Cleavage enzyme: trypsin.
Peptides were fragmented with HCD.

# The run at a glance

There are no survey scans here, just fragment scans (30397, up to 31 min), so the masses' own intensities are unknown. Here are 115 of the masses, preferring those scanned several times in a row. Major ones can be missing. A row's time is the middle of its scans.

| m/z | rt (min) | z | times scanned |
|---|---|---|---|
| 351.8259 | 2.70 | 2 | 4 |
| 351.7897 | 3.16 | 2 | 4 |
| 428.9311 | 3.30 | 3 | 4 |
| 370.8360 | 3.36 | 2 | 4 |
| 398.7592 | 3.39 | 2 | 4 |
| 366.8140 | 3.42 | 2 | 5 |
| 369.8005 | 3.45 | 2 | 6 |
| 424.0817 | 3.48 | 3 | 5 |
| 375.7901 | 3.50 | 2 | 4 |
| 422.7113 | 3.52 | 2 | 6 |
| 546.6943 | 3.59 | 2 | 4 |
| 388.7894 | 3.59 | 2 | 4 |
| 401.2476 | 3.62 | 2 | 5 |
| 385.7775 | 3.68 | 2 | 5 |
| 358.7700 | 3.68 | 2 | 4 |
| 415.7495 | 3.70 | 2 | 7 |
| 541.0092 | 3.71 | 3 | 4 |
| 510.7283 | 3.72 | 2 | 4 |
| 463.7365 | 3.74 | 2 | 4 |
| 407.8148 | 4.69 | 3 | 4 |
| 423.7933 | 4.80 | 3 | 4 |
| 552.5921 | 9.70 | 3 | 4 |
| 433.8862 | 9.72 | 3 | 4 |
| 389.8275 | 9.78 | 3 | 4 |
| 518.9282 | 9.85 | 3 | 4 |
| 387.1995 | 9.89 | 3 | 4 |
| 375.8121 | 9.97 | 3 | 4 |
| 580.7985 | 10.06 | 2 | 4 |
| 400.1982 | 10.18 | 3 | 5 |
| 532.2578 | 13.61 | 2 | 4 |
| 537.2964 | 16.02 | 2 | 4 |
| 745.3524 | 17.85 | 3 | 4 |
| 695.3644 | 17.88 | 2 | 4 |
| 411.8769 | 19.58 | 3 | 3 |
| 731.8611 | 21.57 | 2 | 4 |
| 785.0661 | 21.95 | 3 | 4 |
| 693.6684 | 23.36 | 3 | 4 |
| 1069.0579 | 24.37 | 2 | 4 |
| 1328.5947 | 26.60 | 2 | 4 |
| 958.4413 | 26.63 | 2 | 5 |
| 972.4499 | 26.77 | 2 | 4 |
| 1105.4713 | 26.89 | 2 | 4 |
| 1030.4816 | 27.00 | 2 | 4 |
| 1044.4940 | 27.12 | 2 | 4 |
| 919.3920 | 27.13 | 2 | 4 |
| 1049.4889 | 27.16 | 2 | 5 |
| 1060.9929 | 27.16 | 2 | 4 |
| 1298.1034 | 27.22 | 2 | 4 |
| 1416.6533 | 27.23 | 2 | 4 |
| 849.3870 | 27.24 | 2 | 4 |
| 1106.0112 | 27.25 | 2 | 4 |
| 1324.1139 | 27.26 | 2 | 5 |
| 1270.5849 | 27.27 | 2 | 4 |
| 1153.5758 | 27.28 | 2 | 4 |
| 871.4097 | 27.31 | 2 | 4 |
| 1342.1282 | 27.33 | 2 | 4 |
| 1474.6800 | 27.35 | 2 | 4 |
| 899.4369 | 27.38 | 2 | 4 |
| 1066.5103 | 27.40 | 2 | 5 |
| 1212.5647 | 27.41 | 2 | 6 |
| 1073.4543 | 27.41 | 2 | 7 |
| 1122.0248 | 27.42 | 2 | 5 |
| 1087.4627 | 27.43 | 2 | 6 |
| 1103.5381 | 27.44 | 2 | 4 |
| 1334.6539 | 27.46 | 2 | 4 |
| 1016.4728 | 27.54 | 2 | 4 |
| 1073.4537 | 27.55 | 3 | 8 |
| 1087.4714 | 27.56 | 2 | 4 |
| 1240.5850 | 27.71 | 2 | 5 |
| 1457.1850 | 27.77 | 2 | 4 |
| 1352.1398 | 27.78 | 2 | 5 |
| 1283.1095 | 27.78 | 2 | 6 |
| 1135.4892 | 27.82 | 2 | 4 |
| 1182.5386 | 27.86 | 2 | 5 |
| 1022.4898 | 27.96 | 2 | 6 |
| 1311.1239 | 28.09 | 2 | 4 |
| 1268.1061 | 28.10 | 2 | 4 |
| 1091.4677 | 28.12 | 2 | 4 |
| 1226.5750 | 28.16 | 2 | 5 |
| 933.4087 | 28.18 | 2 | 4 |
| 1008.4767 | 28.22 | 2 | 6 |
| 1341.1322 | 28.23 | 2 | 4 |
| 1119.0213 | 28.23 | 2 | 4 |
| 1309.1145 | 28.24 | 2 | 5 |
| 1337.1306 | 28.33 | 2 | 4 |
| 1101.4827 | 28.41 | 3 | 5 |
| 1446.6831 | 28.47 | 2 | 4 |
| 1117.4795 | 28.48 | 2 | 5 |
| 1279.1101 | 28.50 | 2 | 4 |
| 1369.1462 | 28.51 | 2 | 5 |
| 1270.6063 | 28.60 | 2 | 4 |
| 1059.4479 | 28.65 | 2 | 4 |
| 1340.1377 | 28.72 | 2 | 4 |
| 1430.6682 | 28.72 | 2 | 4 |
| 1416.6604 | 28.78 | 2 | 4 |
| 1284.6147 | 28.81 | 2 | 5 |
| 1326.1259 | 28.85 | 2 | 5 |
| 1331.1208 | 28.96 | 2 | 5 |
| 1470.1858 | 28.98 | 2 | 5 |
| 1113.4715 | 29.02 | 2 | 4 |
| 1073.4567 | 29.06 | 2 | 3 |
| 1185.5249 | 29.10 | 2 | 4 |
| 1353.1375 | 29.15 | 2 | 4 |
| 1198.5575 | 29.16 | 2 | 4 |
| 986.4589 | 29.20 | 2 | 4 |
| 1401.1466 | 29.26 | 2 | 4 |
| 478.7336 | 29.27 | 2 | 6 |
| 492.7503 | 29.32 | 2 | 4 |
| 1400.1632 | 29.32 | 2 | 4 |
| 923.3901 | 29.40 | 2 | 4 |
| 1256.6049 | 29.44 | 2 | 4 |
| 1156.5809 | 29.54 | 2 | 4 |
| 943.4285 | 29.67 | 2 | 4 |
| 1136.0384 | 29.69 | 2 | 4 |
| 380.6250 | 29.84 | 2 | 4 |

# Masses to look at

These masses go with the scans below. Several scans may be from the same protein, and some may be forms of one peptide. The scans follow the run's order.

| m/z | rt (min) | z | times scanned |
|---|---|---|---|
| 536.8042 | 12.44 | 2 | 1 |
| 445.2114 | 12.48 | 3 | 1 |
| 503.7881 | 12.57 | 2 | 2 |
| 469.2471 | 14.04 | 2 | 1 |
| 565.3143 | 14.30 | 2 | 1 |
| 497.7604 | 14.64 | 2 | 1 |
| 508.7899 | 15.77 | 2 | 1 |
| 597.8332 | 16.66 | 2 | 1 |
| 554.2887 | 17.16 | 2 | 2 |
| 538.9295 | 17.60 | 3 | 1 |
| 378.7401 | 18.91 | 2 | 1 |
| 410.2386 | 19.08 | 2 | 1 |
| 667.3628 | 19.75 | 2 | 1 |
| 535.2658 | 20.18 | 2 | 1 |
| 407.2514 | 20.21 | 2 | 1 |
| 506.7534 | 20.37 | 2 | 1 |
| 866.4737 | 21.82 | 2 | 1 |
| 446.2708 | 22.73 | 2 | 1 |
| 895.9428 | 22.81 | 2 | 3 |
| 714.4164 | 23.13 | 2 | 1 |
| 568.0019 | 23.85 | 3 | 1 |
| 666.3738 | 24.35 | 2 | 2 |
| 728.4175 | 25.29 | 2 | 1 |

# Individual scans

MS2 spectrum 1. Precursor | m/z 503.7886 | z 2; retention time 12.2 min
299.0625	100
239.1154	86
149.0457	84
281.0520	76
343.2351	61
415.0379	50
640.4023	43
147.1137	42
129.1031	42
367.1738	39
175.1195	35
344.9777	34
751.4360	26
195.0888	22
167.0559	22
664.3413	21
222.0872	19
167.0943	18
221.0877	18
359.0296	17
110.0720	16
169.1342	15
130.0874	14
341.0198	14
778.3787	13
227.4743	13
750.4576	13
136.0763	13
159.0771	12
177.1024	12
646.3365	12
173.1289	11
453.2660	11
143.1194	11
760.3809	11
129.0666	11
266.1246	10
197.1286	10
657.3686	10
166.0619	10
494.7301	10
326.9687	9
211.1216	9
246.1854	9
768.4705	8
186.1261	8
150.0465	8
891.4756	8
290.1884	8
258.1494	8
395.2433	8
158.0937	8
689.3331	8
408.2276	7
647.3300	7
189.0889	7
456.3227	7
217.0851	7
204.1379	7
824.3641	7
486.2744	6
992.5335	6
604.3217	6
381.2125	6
Possible peptides: {"THQPSIPVK": "secure"}
Annotated peaks:
  147.11 y1
  246.19 y2
  343.24 y3
  456.32 y4
  640.40 y6
  768.47 y7
  453.27 y8++
  239.12 b2
  367.17 b3
  664.34 b6
  129.10 y1-H2O
  130.09 y1-NH3
  750.46 y7-H2O
  751.44 y7-NH3
  646.34 b6-H2O
  647.33 b6-NH3
  211.12 a2
  110.07 imm H

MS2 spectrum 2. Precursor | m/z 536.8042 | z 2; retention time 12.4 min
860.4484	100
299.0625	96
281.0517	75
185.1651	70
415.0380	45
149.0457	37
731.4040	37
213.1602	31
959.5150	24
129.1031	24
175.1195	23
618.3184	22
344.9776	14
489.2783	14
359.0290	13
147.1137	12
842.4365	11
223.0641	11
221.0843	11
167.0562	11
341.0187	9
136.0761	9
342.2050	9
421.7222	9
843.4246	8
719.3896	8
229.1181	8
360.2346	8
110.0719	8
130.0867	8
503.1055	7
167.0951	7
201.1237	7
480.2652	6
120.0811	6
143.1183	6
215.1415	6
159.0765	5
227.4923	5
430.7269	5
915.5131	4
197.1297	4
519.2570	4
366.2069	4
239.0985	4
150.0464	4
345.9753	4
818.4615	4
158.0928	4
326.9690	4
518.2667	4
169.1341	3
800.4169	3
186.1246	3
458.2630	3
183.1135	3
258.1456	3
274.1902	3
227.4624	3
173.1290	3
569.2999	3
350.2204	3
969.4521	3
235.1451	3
Possible peptides: {"IVELEEGKR": "secure"}
Annotated peaks:
  175.12 y1
  360.23 y3
  489.28 y4
  618.32 y5
  731.40 y6
  366.21 y6++
  860.45 y7
  430.73 y7++
  959.52 y8
  480.27 y8++
  213.16 b2
  342.21 b3
  158.09 y1-NH3
  842.44 y7-H2O
  843.42 y7-NH3
  421.72 y7-H2O++
  185.17 a2
  186.12 internal-GK
  201.12 internal-VE-CO
  229.12 internal-VE

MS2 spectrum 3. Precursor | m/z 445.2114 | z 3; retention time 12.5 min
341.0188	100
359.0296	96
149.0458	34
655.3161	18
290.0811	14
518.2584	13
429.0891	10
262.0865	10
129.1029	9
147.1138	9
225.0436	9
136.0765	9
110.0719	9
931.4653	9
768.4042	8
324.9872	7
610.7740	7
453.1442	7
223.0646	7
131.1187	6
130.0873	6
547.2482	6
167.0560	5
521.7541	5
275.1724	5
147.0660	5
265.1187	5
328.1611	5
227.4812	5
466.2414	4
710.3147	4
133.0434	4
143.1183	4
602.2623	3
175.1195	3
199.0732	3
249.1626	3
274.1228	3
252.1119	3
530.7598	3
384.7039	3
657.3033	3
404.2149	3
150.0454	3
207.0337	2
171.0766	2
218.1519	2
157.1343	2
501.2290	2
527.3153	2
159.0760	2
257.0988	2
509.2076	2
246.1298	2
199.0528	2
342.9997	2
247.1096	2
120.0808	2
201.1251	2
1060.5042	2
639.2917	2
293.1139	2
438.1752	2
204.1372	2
Possible peptides: {"LC(cam)EYLHNEGAK": "secure"}
Annotated peaks:
  147.11 y1
  218.15 y2
  275.17 y3
  404.21 y4
  518.26 y5
  655.32 y6
  328.16 y6++
  768.40 y7
  384.70 y7++
  931.47 y8
  466.24 y8++
  1060.50 y9
  530.76 y9++
  610.77 y10++
  274.12 b2
  129.10 y1-H2O
  130.09 y1-NH3
  201.13 y2-NH3
  501.23 y5-NH3
  521.75 y9-H2O++
  602.26 y10-NH3++
  246.13 a2
  438.18 internal-HNEG
  453.14 internal-C(cam)EY
  110.07 imm H
  133.04 imm C(cam)
  136.08 imm Y

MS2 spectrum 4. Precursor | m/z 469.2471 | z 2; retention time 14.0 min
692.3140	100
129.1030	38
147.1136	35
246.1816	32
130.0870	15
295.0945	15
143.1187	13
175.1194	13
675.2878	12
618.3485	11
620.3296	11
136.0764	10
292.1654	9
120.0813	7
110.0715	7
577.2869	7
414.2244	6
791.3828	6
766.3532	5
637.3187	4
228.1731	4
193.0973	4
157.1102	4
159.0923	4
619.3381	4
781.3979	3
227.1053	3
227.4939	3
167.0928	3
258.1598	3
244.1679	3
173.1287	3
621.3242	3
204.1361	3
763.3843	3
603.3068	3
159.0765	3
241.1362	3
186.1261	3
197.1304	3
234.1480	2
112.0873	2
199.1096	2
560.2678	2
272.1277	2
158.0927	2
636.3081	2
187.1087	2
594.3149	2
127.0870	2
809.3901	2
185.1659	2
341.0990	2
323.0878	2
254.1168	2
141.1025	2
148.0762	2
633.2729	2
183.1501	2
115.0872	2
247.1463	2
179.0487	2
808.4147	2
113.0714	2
Possible peptides: {"RWAYDVK": "secure"}
Annotated peaks:
  147.11 y1
  246.18 y2
  414.22 b3
  577.29 b4
  692.31 b5
  791.38 b6
  129.10 y1-H2O
  130.09 y1-NH3
  675.29 b5-NH3
  763.38 a6
  112.09 imm R-NH3
  136.08 imm Y
  159.09 imm W

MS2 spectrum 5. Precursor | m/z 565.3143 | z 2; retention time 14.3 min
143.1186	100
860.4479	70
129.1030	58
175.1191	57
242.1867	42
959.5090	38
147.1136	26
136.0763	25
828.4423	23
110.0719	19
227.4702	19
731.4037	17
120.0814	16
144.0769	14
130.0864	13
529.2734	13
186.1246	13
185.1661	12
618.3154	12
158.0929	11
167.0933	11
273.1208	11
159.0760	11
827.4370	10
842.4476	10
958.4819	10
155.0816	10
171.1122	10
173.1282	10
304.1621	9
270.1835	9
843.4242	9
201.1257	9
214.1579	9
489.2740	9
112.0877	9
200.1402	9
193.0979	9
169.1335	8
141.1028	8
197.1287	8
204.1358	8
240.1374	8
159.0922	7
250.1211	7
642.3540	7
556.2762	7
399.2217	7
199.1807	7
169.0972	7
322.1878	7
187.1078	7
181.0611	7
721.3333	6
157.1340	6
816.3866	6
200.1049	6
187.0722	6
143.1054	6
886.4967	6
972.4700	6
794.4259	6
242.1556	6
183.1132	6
Relative to scan 2, the neutral mass is about 57.02 Da heavier. The peaks in common include that scan's y1, y4, y5, y6, y7 and y8. Shifted by that mass: scan 2's b2 to 270.18, b3 to 399.22.
Possible peptides: {"(cam)-IVELEEGKR": "probable"}
Annotated peaks:
  175.12 y1
  489.27 y4
  618.32 y5
  731.40 y6
  860.45 y7
  959.51 y8
  171.11 b1
  270.18 b2
  399.22 b3
  158.09 y1-NH3
  842.45 y7-H2O
  843.42 y7-NH3
  143.12 a1
  242.19 a2
  159.08 internal-EG-CO
  186.12 internal-GK
  187.07 internal-EG
  112.09 imm R-NH3

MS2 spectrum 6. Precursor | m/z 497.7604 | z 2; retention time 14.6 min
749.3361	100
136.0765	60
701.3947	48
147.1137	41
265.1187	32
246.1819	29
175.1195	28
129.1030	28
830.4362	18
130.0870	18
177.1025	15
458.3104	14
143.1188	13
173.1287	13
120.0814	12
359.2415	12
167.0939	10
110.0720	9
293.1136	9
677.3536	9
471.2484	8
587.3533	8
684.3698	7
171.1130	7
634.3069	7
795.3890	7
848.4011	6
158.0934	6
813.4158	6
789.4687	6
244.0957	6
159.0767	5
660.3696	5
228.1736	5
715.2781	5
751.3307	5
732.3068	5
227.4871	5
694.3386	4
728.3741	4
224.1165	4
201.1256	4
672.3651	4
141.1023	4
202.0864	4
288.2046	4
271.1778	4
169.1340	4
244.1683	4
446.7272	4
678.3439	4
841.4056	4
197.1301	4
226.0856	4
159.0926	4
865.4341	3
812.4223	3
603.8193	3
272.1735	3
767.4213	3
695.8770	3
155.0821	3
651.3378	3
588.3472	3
Possible peptides: {"(cam)-RWAYDVK": "uncertain"}
Annotated peaks:
  147.11 y1
  246.18 y2
  471.25 b3
  634.31 b4
  749.34 b5
  848.40 b6
  129.10 y1-H2O
  130.09 y1-NH3
  732.31 b5-NH3
  136.08 imm Y
  159.09 imm W

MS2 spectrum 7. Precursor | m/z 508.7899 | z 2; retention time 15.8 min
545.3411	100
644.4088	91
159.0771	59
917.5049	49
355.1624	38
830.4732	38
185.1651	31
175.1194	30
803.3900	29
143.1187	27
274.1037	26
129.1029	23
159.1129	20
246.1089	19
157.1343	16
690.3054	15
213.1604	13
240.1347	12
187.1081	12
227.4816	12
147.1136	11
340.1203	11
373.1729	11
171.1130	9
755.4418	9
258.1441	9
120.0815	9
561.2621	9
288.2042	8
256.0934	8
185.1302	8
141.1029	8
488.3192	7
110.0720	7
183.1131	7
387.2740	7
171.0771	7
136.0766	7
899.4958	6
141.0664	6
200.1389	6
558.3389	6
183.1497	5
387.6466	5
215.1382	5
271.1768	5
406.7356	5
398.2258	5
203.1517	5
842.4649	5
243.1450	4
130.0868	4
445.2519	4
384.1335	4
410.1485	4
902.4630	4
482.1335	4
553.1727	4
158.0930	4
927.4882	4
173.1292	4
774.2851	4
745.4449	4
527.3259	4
Possible peptides: {"VSE(cam)VGTVIR": "probable"}
Annotated peaks:
  175.12 y1
  288.20 y2
  387.27 y3
  488.32 y4
  545.34 y5
  644.41 y6
  830.47 y7
  917.50 y8
  187.11 b2
  373.17 b3
  842.46 b8
  158.09 y1-NH3
  271.18 y2-NH3
  527.33 y5-H2O
  406.74 y7-H2O++
  899.50 y8-H2O
  355.16 b3-H2O
  159.11 a2
  141.07 internal-GT-H2O
  159.08 internal-GT
  185.17 internal-VI-CO
  213.16 internal-VI
  240.13 internal-VGT-H2O
  246.11 internal-SE(cam)-CO
  256.09 internal-SE(cam)-H2O
  258.14 internal-VGT
  274.10 internal-SE(cam)

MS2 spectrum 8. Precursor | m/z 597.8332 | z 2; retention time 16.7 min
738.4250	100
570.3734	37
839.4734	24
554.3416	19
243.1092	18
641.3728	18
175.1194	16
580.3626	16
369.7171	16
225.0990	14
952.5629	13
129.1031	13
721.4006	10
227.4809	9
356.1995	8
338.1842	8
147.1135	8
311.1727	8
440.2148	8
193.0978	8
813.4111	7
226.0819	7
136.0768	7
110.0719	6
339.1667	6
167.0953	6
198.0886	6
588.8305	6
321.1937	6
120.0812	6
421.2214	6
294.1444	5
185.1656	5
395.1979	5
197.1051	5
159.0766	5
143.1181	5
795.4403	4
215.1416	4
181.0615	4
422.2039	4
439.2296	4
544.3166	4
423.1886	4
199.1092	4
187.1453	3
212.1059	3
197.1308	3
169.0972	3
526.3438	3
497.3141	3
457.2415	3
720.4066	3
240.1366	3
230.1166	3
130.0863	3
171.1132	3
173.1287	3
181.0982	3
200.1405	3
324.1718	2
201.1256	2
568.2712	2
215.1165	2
Possible peptides: {"QNLTPPAAINR": "secure"}
Annotated peaks:
  175.12 y1
  544.32 y5
  641.37 y6
  321.19 y6++
  738.43 y7
  369.72 y7++
  839.47 y8
  952.56 y9
  243.11 b2
  457.24 b4
  721.40 y7-NH3
  225.10 b2-H2O
  226.08 b2-NH3
  338.18 b3-H2O
  339.17 b3-NH3
  439.23 b4-H2O
  440.21 b4-NH3
  215.12 a2
  588.83 parent-H2O++
  169.10 internal-PA
  171.11 internal-TP-CO
  181.10 internal-TP-H2O
  187.15 internal-LT-CO
  197.13 internal-LT-H2O
  199.11 internal-TP
  215.14 internal-LT
  240.14 internal-PAA

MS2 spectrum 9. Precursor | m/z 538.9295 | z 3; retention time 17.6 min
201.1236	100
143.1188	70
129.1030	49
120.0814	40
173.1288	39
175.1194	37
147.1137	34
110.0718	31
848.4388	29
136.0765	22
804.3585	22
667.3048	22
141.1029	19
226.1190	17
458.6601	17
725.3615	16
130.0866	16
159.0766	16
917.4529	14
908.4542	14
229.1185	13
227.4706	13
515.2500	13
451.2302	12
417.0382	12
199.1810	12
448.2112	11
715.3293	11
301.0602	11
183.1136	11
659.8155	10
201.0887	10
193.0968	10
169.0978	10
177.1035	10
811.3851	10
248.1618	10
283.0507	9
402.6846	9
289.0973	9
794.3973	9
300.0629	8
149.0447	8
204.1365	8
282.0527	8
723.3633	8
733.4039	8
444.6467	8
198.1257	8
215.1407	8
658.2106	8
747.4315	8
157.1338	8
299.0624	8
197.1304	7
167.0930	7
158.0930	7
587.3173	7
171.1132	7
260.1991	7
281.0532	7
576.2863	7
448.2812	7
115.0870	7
Possible peptides: {"APQC(cam)AGIIHTDFER": "secure"}
Annotated peaks:
  175.12 y1
  451.23 y3
  226.12 y3++
  667.30 y5
  804.36 y6
  402.68 y6++
  917.45 y7
  659.82 y11++
  515.25 y13+++
  169.10 b2
  158.09 y1-NH3
  715.33 y12-NH3++
  141.10 a2
  289.10 internal-C(cam)AG
  110.07 imm H
  120.08 imm F

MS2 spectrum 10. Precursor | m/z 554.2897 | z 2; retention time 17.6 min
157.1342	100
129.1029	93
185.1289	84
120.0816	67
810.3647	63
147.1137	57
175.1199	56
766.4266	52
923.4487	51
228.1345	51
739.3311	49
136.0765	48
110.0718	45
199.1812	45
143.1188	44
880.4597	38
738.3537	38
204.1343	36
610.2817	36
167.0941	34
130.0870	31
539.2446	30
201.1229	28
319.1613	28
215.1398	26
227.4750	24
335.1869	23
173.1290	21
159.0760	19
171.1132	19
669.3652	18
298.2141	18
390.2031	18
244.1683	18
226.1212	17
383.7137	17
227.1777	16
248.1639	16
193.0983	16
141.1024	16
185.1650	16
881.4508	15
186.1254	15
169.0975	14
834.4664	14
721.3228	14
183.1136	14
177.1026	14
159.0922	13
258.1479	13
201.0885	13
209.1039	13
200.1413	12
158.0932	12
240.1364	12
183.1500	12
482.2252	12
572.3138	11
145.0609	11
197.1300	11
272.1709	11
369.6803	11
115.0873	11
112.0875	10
Possible peptides: {"ALLAEAGYDGK": "secure"}
Annotated peaks:
  147.11 y1
  204.13 y2
  319.16 y3
  482.23 y4
  539.24 y5
  610.28 y6
  739.33 y7
  810.36 y8
  923.45 y9
  185.13 b2
  298.21 b3
  129.10 y1-H2O
  130.09 y1-NH3
  186.13 y2-H2O
  721.32 y7-H2O
  157.13 a2
  136.08 imm Y

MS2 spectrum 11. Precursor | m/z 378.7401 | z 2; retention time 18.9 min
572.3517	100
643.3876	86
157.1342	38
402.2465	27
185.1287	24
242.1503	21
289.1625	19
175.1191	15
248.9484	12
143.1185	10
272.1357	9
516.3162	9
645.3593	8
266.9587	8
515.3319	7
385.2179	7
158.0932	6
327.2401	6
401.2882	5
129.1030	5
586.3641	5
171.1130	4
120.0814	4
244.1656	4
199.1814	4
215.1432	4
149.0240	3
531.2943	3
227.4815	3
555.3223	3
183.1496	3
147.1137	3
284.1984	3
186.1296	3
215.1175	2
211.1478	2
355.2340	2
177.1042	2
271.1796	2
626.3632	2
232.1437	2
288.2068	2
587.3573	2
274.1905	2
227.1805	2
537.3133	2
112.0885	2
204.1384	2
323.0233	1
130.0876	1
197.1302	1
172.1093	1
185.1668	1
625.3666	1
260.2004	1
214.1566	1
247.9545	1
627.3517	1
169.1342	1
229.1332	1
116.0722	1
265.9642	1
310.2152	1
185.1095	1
Possible peptides: {"IAGLLGGR": "secure"}
Annotated peaks:
  175.12 y1
  232.14 y2
  289.16 y3
  402.25 y4
  515.33 y5
  572.35 y6
  643.39 y7
  185.13 b2
  242.15 b3
  355.23 b4
  158.09 y1-NH3
  272.14 y3-NH3
  385.22 y4-NH3
  555.32 y6-NH3
  626.36 y7-NH3
  157.13 a2
  214.16 a3
  327.24 a4
  143.12 internal-GL-CO
  171.11 internal-GL
  284.20 internal-GLL
  112.09 imm R-NH3
  186.13 b2 isotope

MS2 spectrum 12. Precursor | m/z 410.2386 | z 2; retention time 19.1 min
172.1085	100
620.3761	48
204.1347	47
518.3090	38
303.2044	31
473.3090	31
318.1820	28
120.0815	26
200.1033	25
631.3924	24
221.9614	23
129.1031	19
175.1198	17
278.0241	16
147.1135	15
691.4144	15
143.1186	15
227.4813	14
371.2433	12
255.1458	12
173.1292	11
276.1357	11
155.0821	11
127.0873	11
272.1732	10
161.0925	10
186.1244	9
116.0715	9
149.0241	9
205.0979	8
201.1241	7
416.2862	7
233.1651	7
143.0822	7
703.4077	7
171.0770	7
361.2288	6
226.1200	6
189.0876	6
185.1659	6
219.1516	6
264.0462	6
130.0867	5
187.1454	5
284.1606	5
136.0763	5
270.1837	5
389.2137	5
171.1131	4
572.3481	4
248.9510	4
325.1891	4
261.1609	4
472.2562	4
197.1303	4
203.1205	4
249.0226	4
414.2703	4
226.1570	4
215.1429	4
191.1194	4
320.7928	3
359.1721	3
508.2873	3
Possible peptides: {"(cam)-AAFGLVGK": "probable"}
Annotated peaks:
  147.11 y1
  204.13 y2
  303.20 y3
  416.29 y4
  473.31 y5
  620.38 y6
  691.41 y7
  200.10 b2
  129.10 y1-H2O
  130.09 y1-NH3
  186.12 y2-H2O
  172.11 a2
  143.12 internal-GL-CO
  171.11 internal-GL
  205.10 internal-FG
  270.18 internal-GLV
  276.14 internal-AFG
  318.18 internal-FGL
  120.08 imm F

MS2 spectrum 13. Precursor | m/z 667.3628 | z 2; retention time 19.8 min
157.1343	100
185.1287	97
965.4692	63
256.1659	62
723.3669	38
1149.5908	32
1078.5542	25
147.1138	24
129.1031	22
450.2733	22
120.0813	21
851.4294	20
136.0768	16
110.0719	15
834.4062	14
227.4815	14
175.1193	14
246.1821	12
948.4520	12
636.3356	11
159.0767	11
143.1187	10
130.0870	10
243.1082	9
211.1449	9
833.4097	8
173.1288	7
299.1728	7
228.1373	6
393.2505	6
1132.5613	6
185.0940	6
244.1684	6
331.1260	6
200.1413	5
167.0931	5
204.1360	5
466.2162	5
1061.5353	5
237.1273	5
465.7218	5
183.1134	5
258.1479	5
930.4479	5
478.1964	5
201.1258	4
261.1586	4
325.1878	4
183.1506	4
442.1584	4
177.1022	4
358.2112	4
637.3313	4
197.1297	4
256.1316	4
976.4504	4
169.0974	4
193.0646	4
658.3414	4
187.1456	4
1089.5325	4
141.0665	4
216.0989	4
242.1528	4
Possible peptides: {"ALALNQSE(cam)GFVK": "probable"}
Annotated peaks:
  147.11 y1
  246.18 y2
  393.25 y3
  450.27 y4
  636.34 y5
  723.37 y6
  851.43 y7
  965.47 y8
  1078.55 y9
  1149.59 y10
  185.13 b2
  256.17 b3
  129.10 y1-H2O
  130.09 y1-NH3
  833.41 y7-H2O
  834.41 y7-NH3
  948.45 y8-NH3
  1061.54 y9-NH3
  1132.56 y10-NH3
  157.13 a2
  216.10 internal-QS
  243.11 internal-NQ
  299.17 internal-ALN
  331.13 internal-SE(cam)G
  478.20 internal-SE(cam)GF
  120.08 imm F

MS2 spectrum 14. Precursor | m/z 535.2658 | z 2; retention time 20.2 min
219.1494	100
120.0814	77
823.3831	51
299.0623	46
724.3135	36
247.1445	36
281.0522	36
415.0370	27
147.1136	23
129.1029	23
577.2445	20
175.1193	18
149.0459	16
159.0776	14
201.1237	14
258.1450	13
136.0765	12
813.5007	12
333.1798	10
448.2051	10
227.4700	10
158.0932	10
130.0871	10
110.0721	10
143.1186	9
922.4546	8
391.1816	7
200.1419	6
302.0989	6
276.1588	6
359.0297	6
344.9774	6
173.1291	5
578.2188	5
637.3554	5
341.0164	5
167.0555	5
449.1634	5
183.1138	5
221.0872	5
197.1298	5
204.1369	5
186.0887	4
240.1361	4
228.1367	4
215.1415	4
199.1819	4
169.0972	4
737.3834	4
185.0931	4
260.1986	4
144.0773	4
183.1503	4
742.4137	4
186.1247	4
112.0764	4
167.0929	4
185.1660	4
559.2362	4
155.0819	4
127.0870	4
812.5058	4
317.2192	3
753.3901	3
Possible peptides: {"FVVFED(cam)EK": "uncertain", "FVVFE(cam)DEK": "outside chance"}
Annotated peaks for the first candidate:
  147.11 y1
  276.16 y2
  448.21 y3
  577.24 y4
  724.31 y5
  823.38 y6
  922.45 y7
  247.14 b2
  129.10 y1-H2O
  130.09 y1-NH3
  258.15 y2-H2O
  559.24 y4-H2O
  219.15 a2
  302.10 internal-ED(cam)
  120.08 imm F

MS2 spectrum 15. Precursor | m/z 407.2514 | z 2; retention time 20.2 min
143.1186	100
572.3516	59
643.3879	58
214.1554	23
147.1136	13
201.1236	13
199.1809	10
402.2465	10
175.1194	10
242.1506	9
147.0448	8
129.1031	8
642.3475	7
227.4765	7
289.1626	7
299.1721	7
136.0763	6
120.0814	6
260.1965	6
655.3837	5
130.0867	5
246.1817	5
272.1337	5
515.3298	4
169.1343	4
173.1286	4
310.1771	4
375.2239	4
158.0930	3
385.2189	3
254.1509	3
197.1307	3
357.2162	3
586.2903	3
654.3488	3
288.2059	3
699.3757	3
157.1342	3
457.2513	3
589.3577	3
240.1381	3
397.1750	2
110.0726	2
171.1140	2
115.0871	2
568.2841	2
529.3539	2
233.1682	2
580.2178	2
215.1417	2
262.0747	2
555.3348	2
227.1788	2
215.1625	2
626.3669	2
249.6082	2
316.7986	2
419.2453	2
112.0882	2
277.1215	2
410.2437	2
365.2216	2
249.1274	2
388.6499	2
Relative to scan 11, the neutral mass is about 57.02 Da heavier. Shared peaks include scan 11's y1, y3, y4, y5, y6 and y7. Moved by the same mass: that scan's b2 to 242.15, b3 to 299.17.
Possible peptides: {"(cam)-IAGLLGGR": "probable"}
Annotated peaks:
  175.12 y1
  289.16 y3
  402.25 y4
  515.33 y5
  572.35 y6
  643.39 y7
  171.11 b1
  242.15 b2
  299.17 b3
  158.09 y1-NH3
  272.13 y3-NH3
  385.22 y4-NH3
  626.37 y7-NH3
  143.12 a1
  214.16 a2
  112.09 imm R-NH3

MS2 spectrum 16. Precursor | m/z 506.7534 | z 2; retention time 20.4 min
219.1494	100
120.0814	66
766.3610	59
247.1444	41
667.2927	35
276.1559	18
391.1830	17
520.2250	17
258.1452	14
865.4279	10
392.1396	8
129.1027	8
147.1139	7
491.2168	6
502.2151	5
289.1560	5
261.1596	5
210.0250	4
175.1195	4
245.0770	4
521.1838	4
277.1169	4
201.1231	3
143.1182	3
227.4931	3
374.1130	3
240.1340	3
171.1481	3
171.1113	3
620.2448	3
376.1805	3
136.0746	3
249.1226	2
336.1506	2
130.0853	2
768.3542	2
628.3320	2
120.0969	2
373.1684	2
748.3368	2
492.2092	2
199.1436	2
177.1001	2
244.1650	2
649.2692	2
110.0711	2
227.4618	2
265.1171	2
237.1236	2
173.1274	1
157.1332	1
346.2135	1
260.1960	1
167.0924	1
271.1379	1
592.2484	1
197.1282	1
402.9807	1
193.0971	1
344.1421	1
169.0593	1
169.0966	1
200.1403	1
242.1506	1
Possible peptides: {"FVVFEDEK": "secure"}
Annotated peaks:
  147.11 y1
  276.16 y2
  391.18 y3
  520.23 y4
  667.29 y5
  766.36 y6
  865.43 y7
  247.14 b2
  346.21 b3
  129.10 y1-H2O
  130.09 y1-NH3
  258.15 y2-H2O
  373.17 y3-H2O
  502.22 y4-H2O
  219.15 a2
  171.15 internal-VV-CO
  199.14 internal-VV
  245.08 internal-ED
  249.12 internal-FE-CO
  277.12 internal-FE
  491.22 internal-VFED
  120.08 imm F

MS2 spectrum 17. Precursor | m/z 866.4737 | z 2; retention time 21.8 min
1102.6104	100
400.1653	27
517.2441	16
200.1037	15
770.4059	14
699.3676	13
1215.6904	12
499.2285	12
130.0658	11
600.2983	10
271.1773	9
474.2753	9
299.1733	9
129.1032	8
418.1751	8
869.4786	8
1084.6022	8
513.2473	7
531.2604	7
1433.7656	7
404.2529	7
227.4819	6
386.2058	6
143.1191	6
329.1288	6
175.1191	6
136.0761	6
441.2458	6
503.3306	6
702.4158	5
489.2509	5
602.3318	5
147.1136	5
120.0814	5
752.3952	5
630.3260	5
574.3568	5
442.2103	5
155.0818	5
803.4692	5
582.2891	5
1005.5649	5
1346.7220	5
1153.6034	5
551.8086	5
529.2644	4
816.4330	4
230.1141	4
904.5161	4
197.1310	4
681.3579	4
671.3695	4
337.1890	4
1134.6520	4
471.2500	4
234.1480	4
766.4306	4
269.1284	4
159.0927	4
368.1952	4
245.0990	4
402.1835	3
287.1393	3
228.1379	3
Possible peptides: {"AGAVSMIPTTTGAAVAVSK": "secure"}
Annotated peaks:
  147.11 y1
  234.15 y2
  404.25 y4
  574.36 y6
  702.42 y8
  803.47 y9
  904.52 y10
  1005.56 y11
  1102.61 y12
  551.81 y12++
  1215.69 y13
  1346.72 y14
  1433.77 y15
  200.10 b3
  299.17 b4
  386.21 b5
  517.24 b6
  630.33 b7
  129.10 y1-H2O
  1084.60 y12-H2O
  368.20 b5-H2O
  499.23 b6-H2O
  271.18 a4
  489.25 a6
  602.33 a7
  230.11 internal-TGA
  529.26 internal-PTTTGA

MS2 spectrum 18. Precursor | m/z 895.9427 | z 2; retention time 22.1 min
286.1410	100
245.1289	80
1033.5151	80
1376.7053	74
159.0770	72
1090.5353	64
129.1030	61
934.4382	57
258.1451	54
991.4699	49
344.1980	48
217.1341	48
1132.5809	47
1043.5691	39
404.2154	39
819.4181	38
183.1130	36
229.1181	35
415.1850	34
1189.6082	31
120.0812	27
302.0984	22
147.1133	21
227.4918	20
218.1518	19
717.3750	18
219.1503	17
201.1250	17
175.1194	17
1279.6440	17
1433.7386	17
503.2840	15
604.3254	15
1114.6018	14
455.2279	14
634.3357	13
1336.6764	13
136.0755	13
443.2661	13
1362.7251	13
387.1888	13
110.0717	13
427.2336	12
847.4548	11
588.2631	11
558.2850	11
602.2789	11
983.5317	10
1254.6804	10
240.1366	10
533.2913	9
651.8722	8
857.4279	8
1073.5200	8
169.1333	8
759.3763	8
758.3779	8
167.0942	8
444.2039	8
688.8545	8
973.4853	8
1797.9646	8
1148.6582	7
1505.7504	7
Possible peptides: {"LD(cam)EPFVVDTNTVGEAK": "uncertain", "(cam)-LDEPFVVDTNTVGEAK": "outside chance", "LDE(cam)PFVVDTNTVGEAK": "outside chance"}
Annotated peaks for the first candidate:
  147.11 y1
  218.15 y2
  404.22 y4
  503.28 y5
  604.33 y6
  819.42 y8
  934.44 y9
  1033.52 y10
  1132.58 y11
  1279.64 y12
  1376.71 y13
  688.85 y13++
  1505.75 y14
  286.14 b2
  415.19 b3
  758.38 b6
  857.43 b7
  1073.52 b9
  129.10 y1-H2O
  201.13 y2-NH3
  558.29 y11-NH3++
  258.15 a2
  387.19 a3
  217.13 internal-PF-CO
  245.13 internal-PF
  302.10 internal-D(cam)E
  344.20 internal-PFV
  443.27 internal-PFVV
  120.08 imm F

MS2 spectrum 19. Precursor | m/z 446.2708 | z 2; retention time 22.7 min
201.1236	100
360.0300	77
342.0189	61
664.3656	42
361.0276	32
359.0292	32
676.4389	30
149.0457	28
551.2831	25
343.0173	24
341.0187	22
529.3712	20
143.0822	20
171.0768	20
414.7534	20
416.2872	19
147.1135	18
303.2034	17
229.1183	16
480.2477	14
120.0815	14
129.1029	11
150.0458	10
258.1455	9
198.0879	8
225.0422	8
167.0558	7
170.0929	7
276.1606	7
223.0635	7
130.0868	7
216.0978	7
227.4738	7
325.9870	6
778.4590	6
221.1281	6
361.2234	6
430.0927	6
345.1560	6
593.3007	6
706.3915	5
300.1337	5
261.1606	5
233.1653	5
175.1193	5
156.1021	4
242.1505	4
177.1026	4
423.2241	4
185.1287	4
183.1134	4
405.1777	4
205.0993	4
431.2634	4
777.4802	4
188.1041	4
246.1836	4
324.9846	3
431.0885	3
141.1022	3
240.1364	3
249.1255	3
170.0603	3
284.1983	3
Possible peptides: {"(cam)-GTFLLGVK": "probable"}
Annotated peaks:
  147.11 y1
  246.18 y2
  303.20 y3
  416.29 y4
  529.37 y5
  676.44 y6
  777.48 y7
  216.10 b2
  129.10 y1-H2O
  130.09 y1-NH3
  198.09 b2-H2O
  345.16 b3-H2O
  188.10 a2
  120.08 imm F

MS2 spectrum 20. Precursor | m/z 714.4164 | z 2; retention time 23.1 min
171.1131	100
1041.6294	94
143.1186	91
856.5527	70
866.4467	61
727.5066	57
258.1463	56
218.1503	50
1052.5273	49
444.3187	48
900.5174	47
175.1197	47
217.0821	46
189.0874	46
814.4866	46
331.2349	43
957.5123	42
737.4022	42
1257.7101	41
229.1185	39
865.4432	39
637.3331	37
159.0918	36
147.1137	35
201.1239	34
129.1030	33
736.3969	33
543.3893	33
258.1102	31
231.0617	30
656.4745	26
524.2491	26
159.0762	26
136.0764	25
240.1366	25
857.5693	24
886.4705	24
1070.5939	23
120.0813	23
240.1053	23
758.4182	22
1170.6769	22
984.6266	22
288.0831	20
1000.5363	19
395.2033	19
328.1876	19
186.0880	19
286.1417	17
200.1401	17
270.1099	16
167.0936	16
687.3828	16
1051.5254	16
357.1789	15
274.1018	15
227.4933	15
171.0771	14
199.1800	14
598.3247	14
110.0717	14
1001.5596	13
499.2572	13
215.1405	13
Possible peptides: {"VASEGQEALVILAK": "probable"}
Annotated peaks:
  147.11 y1
  218.15 y2
  331.23 y3
  444.32 y4
  543.39 y5
  656.47 y6
  727.51 y7
  856.55 y8
  1041.63 y10
  1170.68 y11
  1257.71 y12
  171.11 b2
  258.15 b3
  129.10 y1-H2O
  200.14 y2-H2O
  201.12 y2-NH3
  240.14 b3-H2O
  143.12 a2
  159.08 internal-AS
  186.09 internal-GQ
  189.09 internal-SE-CO
  217.08 internal-SE
  258.11 internal-QE
  274.10 internal-SEG
Likely co-fragmented peptide: DDGSWEVIEGYR (2+, m/z 713.32): y1 175.12, b2 231.06, b3 288.08, y3 395.20, y4 524.25, y5 637.33, y6 736.40, y7 865.44, y8 1051.53

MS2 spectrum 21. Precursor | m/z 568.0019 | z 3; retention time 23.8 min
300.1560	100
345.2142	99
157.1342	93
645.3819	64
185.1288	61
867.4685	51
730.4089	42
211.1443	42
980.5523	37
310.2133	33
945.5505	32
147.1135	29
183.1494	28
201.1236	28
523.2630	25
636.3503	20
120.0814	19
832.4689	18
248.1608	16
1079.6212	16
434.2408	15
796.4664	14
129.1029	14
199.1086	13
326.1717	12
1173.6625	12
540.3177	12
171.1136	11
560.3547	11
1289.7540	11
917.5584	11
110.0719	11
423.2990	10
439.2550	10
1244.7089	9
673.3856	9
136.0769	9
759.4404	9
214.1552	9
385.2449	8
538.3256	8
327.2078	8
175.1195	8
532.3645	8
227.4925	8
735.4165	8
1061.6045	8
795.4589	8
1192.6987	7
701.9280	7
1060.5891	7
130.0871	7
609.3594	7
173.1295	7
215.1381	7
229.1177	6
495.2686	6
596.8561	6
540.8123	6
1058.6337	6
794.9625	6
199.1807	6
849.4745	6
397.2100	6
Possible peptides: {"LADLPLVLHGGTGIPTK": "secure"}
Annotated peaks:
  147.11 y1
  248.16 y2
  345.21 y3
  673.39 y7
  730.41 y8
  867.47 y9
  434.24 y9++
  980.55 y10
  1079.62 y11
  540.32 y11++
  1192.70 y12
  596.86 y12++
  1289.75 y13
  645.38 y13++
  701.93 y14++
  759.44 y15++
  794.96 y16++
  185.13 b2
  300.16 b3
  1244.71 b13
  129.10 y1-H2O
  130.09 y1-NH3
  327.21 y3-H2O
  1061.60 y11-H2O
  157.13 a2
  171.11 internal-GI
  183.15 internal-LP-CO
  199.11 internal-PT
  201.12 internal-DL-CO
  211.14 internal-LP
  229.12 internal-DL
  310.21 internal-PLV
  326.17 internal-DLP
  397.21 internal-ADLP
  423.30 internal-LPLV
  439.26 internal-DLPL
  560.35 internal-PLVLH
  110.07 imm H
  795.46 y16++ isotope

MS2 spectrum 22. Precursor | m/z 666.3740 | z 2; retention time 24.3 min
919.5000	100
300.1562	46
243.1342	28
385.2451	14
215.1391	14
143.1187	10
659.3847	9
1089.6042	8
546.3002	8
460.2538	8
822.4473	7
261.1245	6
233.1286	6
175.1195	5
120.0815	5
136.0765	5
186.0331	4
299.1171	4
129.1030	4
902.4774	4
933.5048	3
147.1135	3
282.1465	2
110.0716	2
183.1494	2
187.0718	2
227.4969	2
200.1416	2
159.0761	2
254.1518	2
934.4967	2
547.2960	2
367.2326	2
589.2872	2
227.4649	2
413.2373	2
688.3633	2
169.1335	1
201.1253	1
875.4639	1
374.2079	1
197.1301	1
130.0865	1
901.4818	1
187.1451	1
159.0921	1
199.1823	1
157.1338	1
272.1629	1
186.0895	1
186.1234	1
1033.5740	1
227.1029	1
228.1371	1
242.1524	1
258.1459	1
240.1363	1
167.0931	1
Possible peptides: {"LEGIPYITNVGR": "secure"}
Annotated peaks:
  175.12 y1
  546.30 y5
  659.38 y6
  822.45 y7
  919.50 y8
  460.25 y8++
  1089.60 y10
  243.13 b2
  300.16 b3
  413.24 b4
  901.48 y8-H2O
  902.48 y8-NH3
  282.15 b3-H2O
  215.14 a2
  272.16 a3
  385.25 a4
  159.08 internal-EG-CO
  187.07 internal-EG
  233.13 internal-PY-CO
  261.12 internal-PY
  374.21 internal-IPY
  688.36 internal-PYITNV
  136.08 imm Y

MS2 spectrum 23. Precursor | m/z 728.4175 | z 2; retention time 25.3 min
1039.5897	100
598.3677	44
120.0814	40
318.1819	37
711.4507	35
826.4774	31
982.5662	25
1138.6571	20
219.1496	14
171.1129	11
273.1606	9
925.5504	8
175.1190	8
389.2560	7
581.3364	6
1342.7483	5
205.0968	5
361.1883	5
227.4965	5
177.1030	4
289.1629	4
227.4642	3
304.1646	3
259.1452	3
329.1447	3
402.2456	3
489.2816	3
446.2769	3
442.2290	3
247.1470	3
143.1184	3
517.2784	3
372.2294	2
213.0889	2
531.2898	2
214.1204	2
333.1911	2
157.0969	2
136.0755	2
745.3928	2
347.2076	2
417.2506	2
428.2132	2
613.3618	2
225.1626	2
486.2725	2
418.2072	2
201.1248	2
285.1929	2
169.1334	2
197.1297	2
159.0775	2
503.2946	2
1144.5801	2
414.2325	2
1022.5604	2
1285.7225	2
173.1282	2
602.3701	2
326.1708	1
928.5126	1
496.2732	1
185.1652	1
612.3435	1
Possible peptides: {"IGFVGGVDIPVINR": "secure"}
Annotated peaks:
  175.12 y1
  289.16 y2
  402.25 y3
  598.37 y5
  711.45 y6
  826.48 y7
  925.55 y8
  982.57 y9
  1039.59 y10
  1138.66 y11
  1285.72 y12
  1342.75 y13
  171.11 b2
  318.18 b3
  417.25 b4
  531.29 b6
  745.39 b8
  581.34 y5-NH3
  1022.56 y10-NH3
  143.12 a2
  389.26 a4
  503.29 a6
  157.10 internal-VG
  169.13 internal-PV-CO
  177.10 internal-GF-CO
  197.13 internal-PV
  205.10 internal-GF
  214.12 internal-VGG
  304.16 internal-GFV
  326.17 internal-DIP
  329.14 internal-GGVD
  361.19 internal-GFVG
  120.08 imm F

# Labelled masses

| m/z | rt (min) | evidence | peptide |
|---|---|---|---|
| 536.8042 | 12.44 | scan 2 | IVELEEGKR |
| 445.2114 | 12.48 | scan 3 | LC(cam)EYLHNEGAK |
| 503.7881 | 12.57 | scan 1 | THQPSIPVK |
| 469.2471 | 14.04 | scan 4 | RWAYDVK |
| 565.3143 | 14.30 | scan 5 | (cam)-IVELEEGKR |
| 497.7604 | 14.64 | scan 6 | (cam)-RWAYDVK (only a guess) |
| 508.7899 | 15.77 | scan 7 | VSE(cam)VGTVIR |
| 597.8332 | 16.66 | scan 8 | QNLTPPAAINR |
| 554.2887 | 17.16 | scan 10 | ALLAEAGYDGK |
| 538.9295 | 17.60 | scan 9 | APQC(cam)AGIIHTDFER |
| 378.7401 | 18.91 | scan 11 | IAGLLGGR |
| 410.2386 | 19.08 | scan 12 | (cam)-AAFGLVGK |
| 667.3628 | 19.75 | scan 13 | ALALNQSE(cam)GFVK |
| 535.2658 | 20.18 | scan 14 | FVVFED(cam)EK (uncertain) |
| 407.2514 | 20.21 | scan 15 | (cam)-IAGLLGGR |
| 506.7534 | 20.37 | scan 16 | FVVFEDEK |
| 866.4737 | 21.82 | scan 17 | AGAVSMIPTTTGAAVAVSK |
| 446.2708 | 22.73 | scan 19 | (cam)-GTFLLGVK |
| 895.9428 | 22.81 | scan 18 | LD(cam)EPFVVDTNTVGEAK (only a guess) |
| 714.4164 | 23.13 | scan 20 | VASEGQEALVILAK |
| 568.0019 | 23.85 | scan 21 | LADLPLVLHGGTGIPTK |
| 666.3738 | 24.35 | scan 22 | LEGIPYITNVGR |
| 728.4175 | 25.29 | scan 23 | IGFVGGVDIPVINR |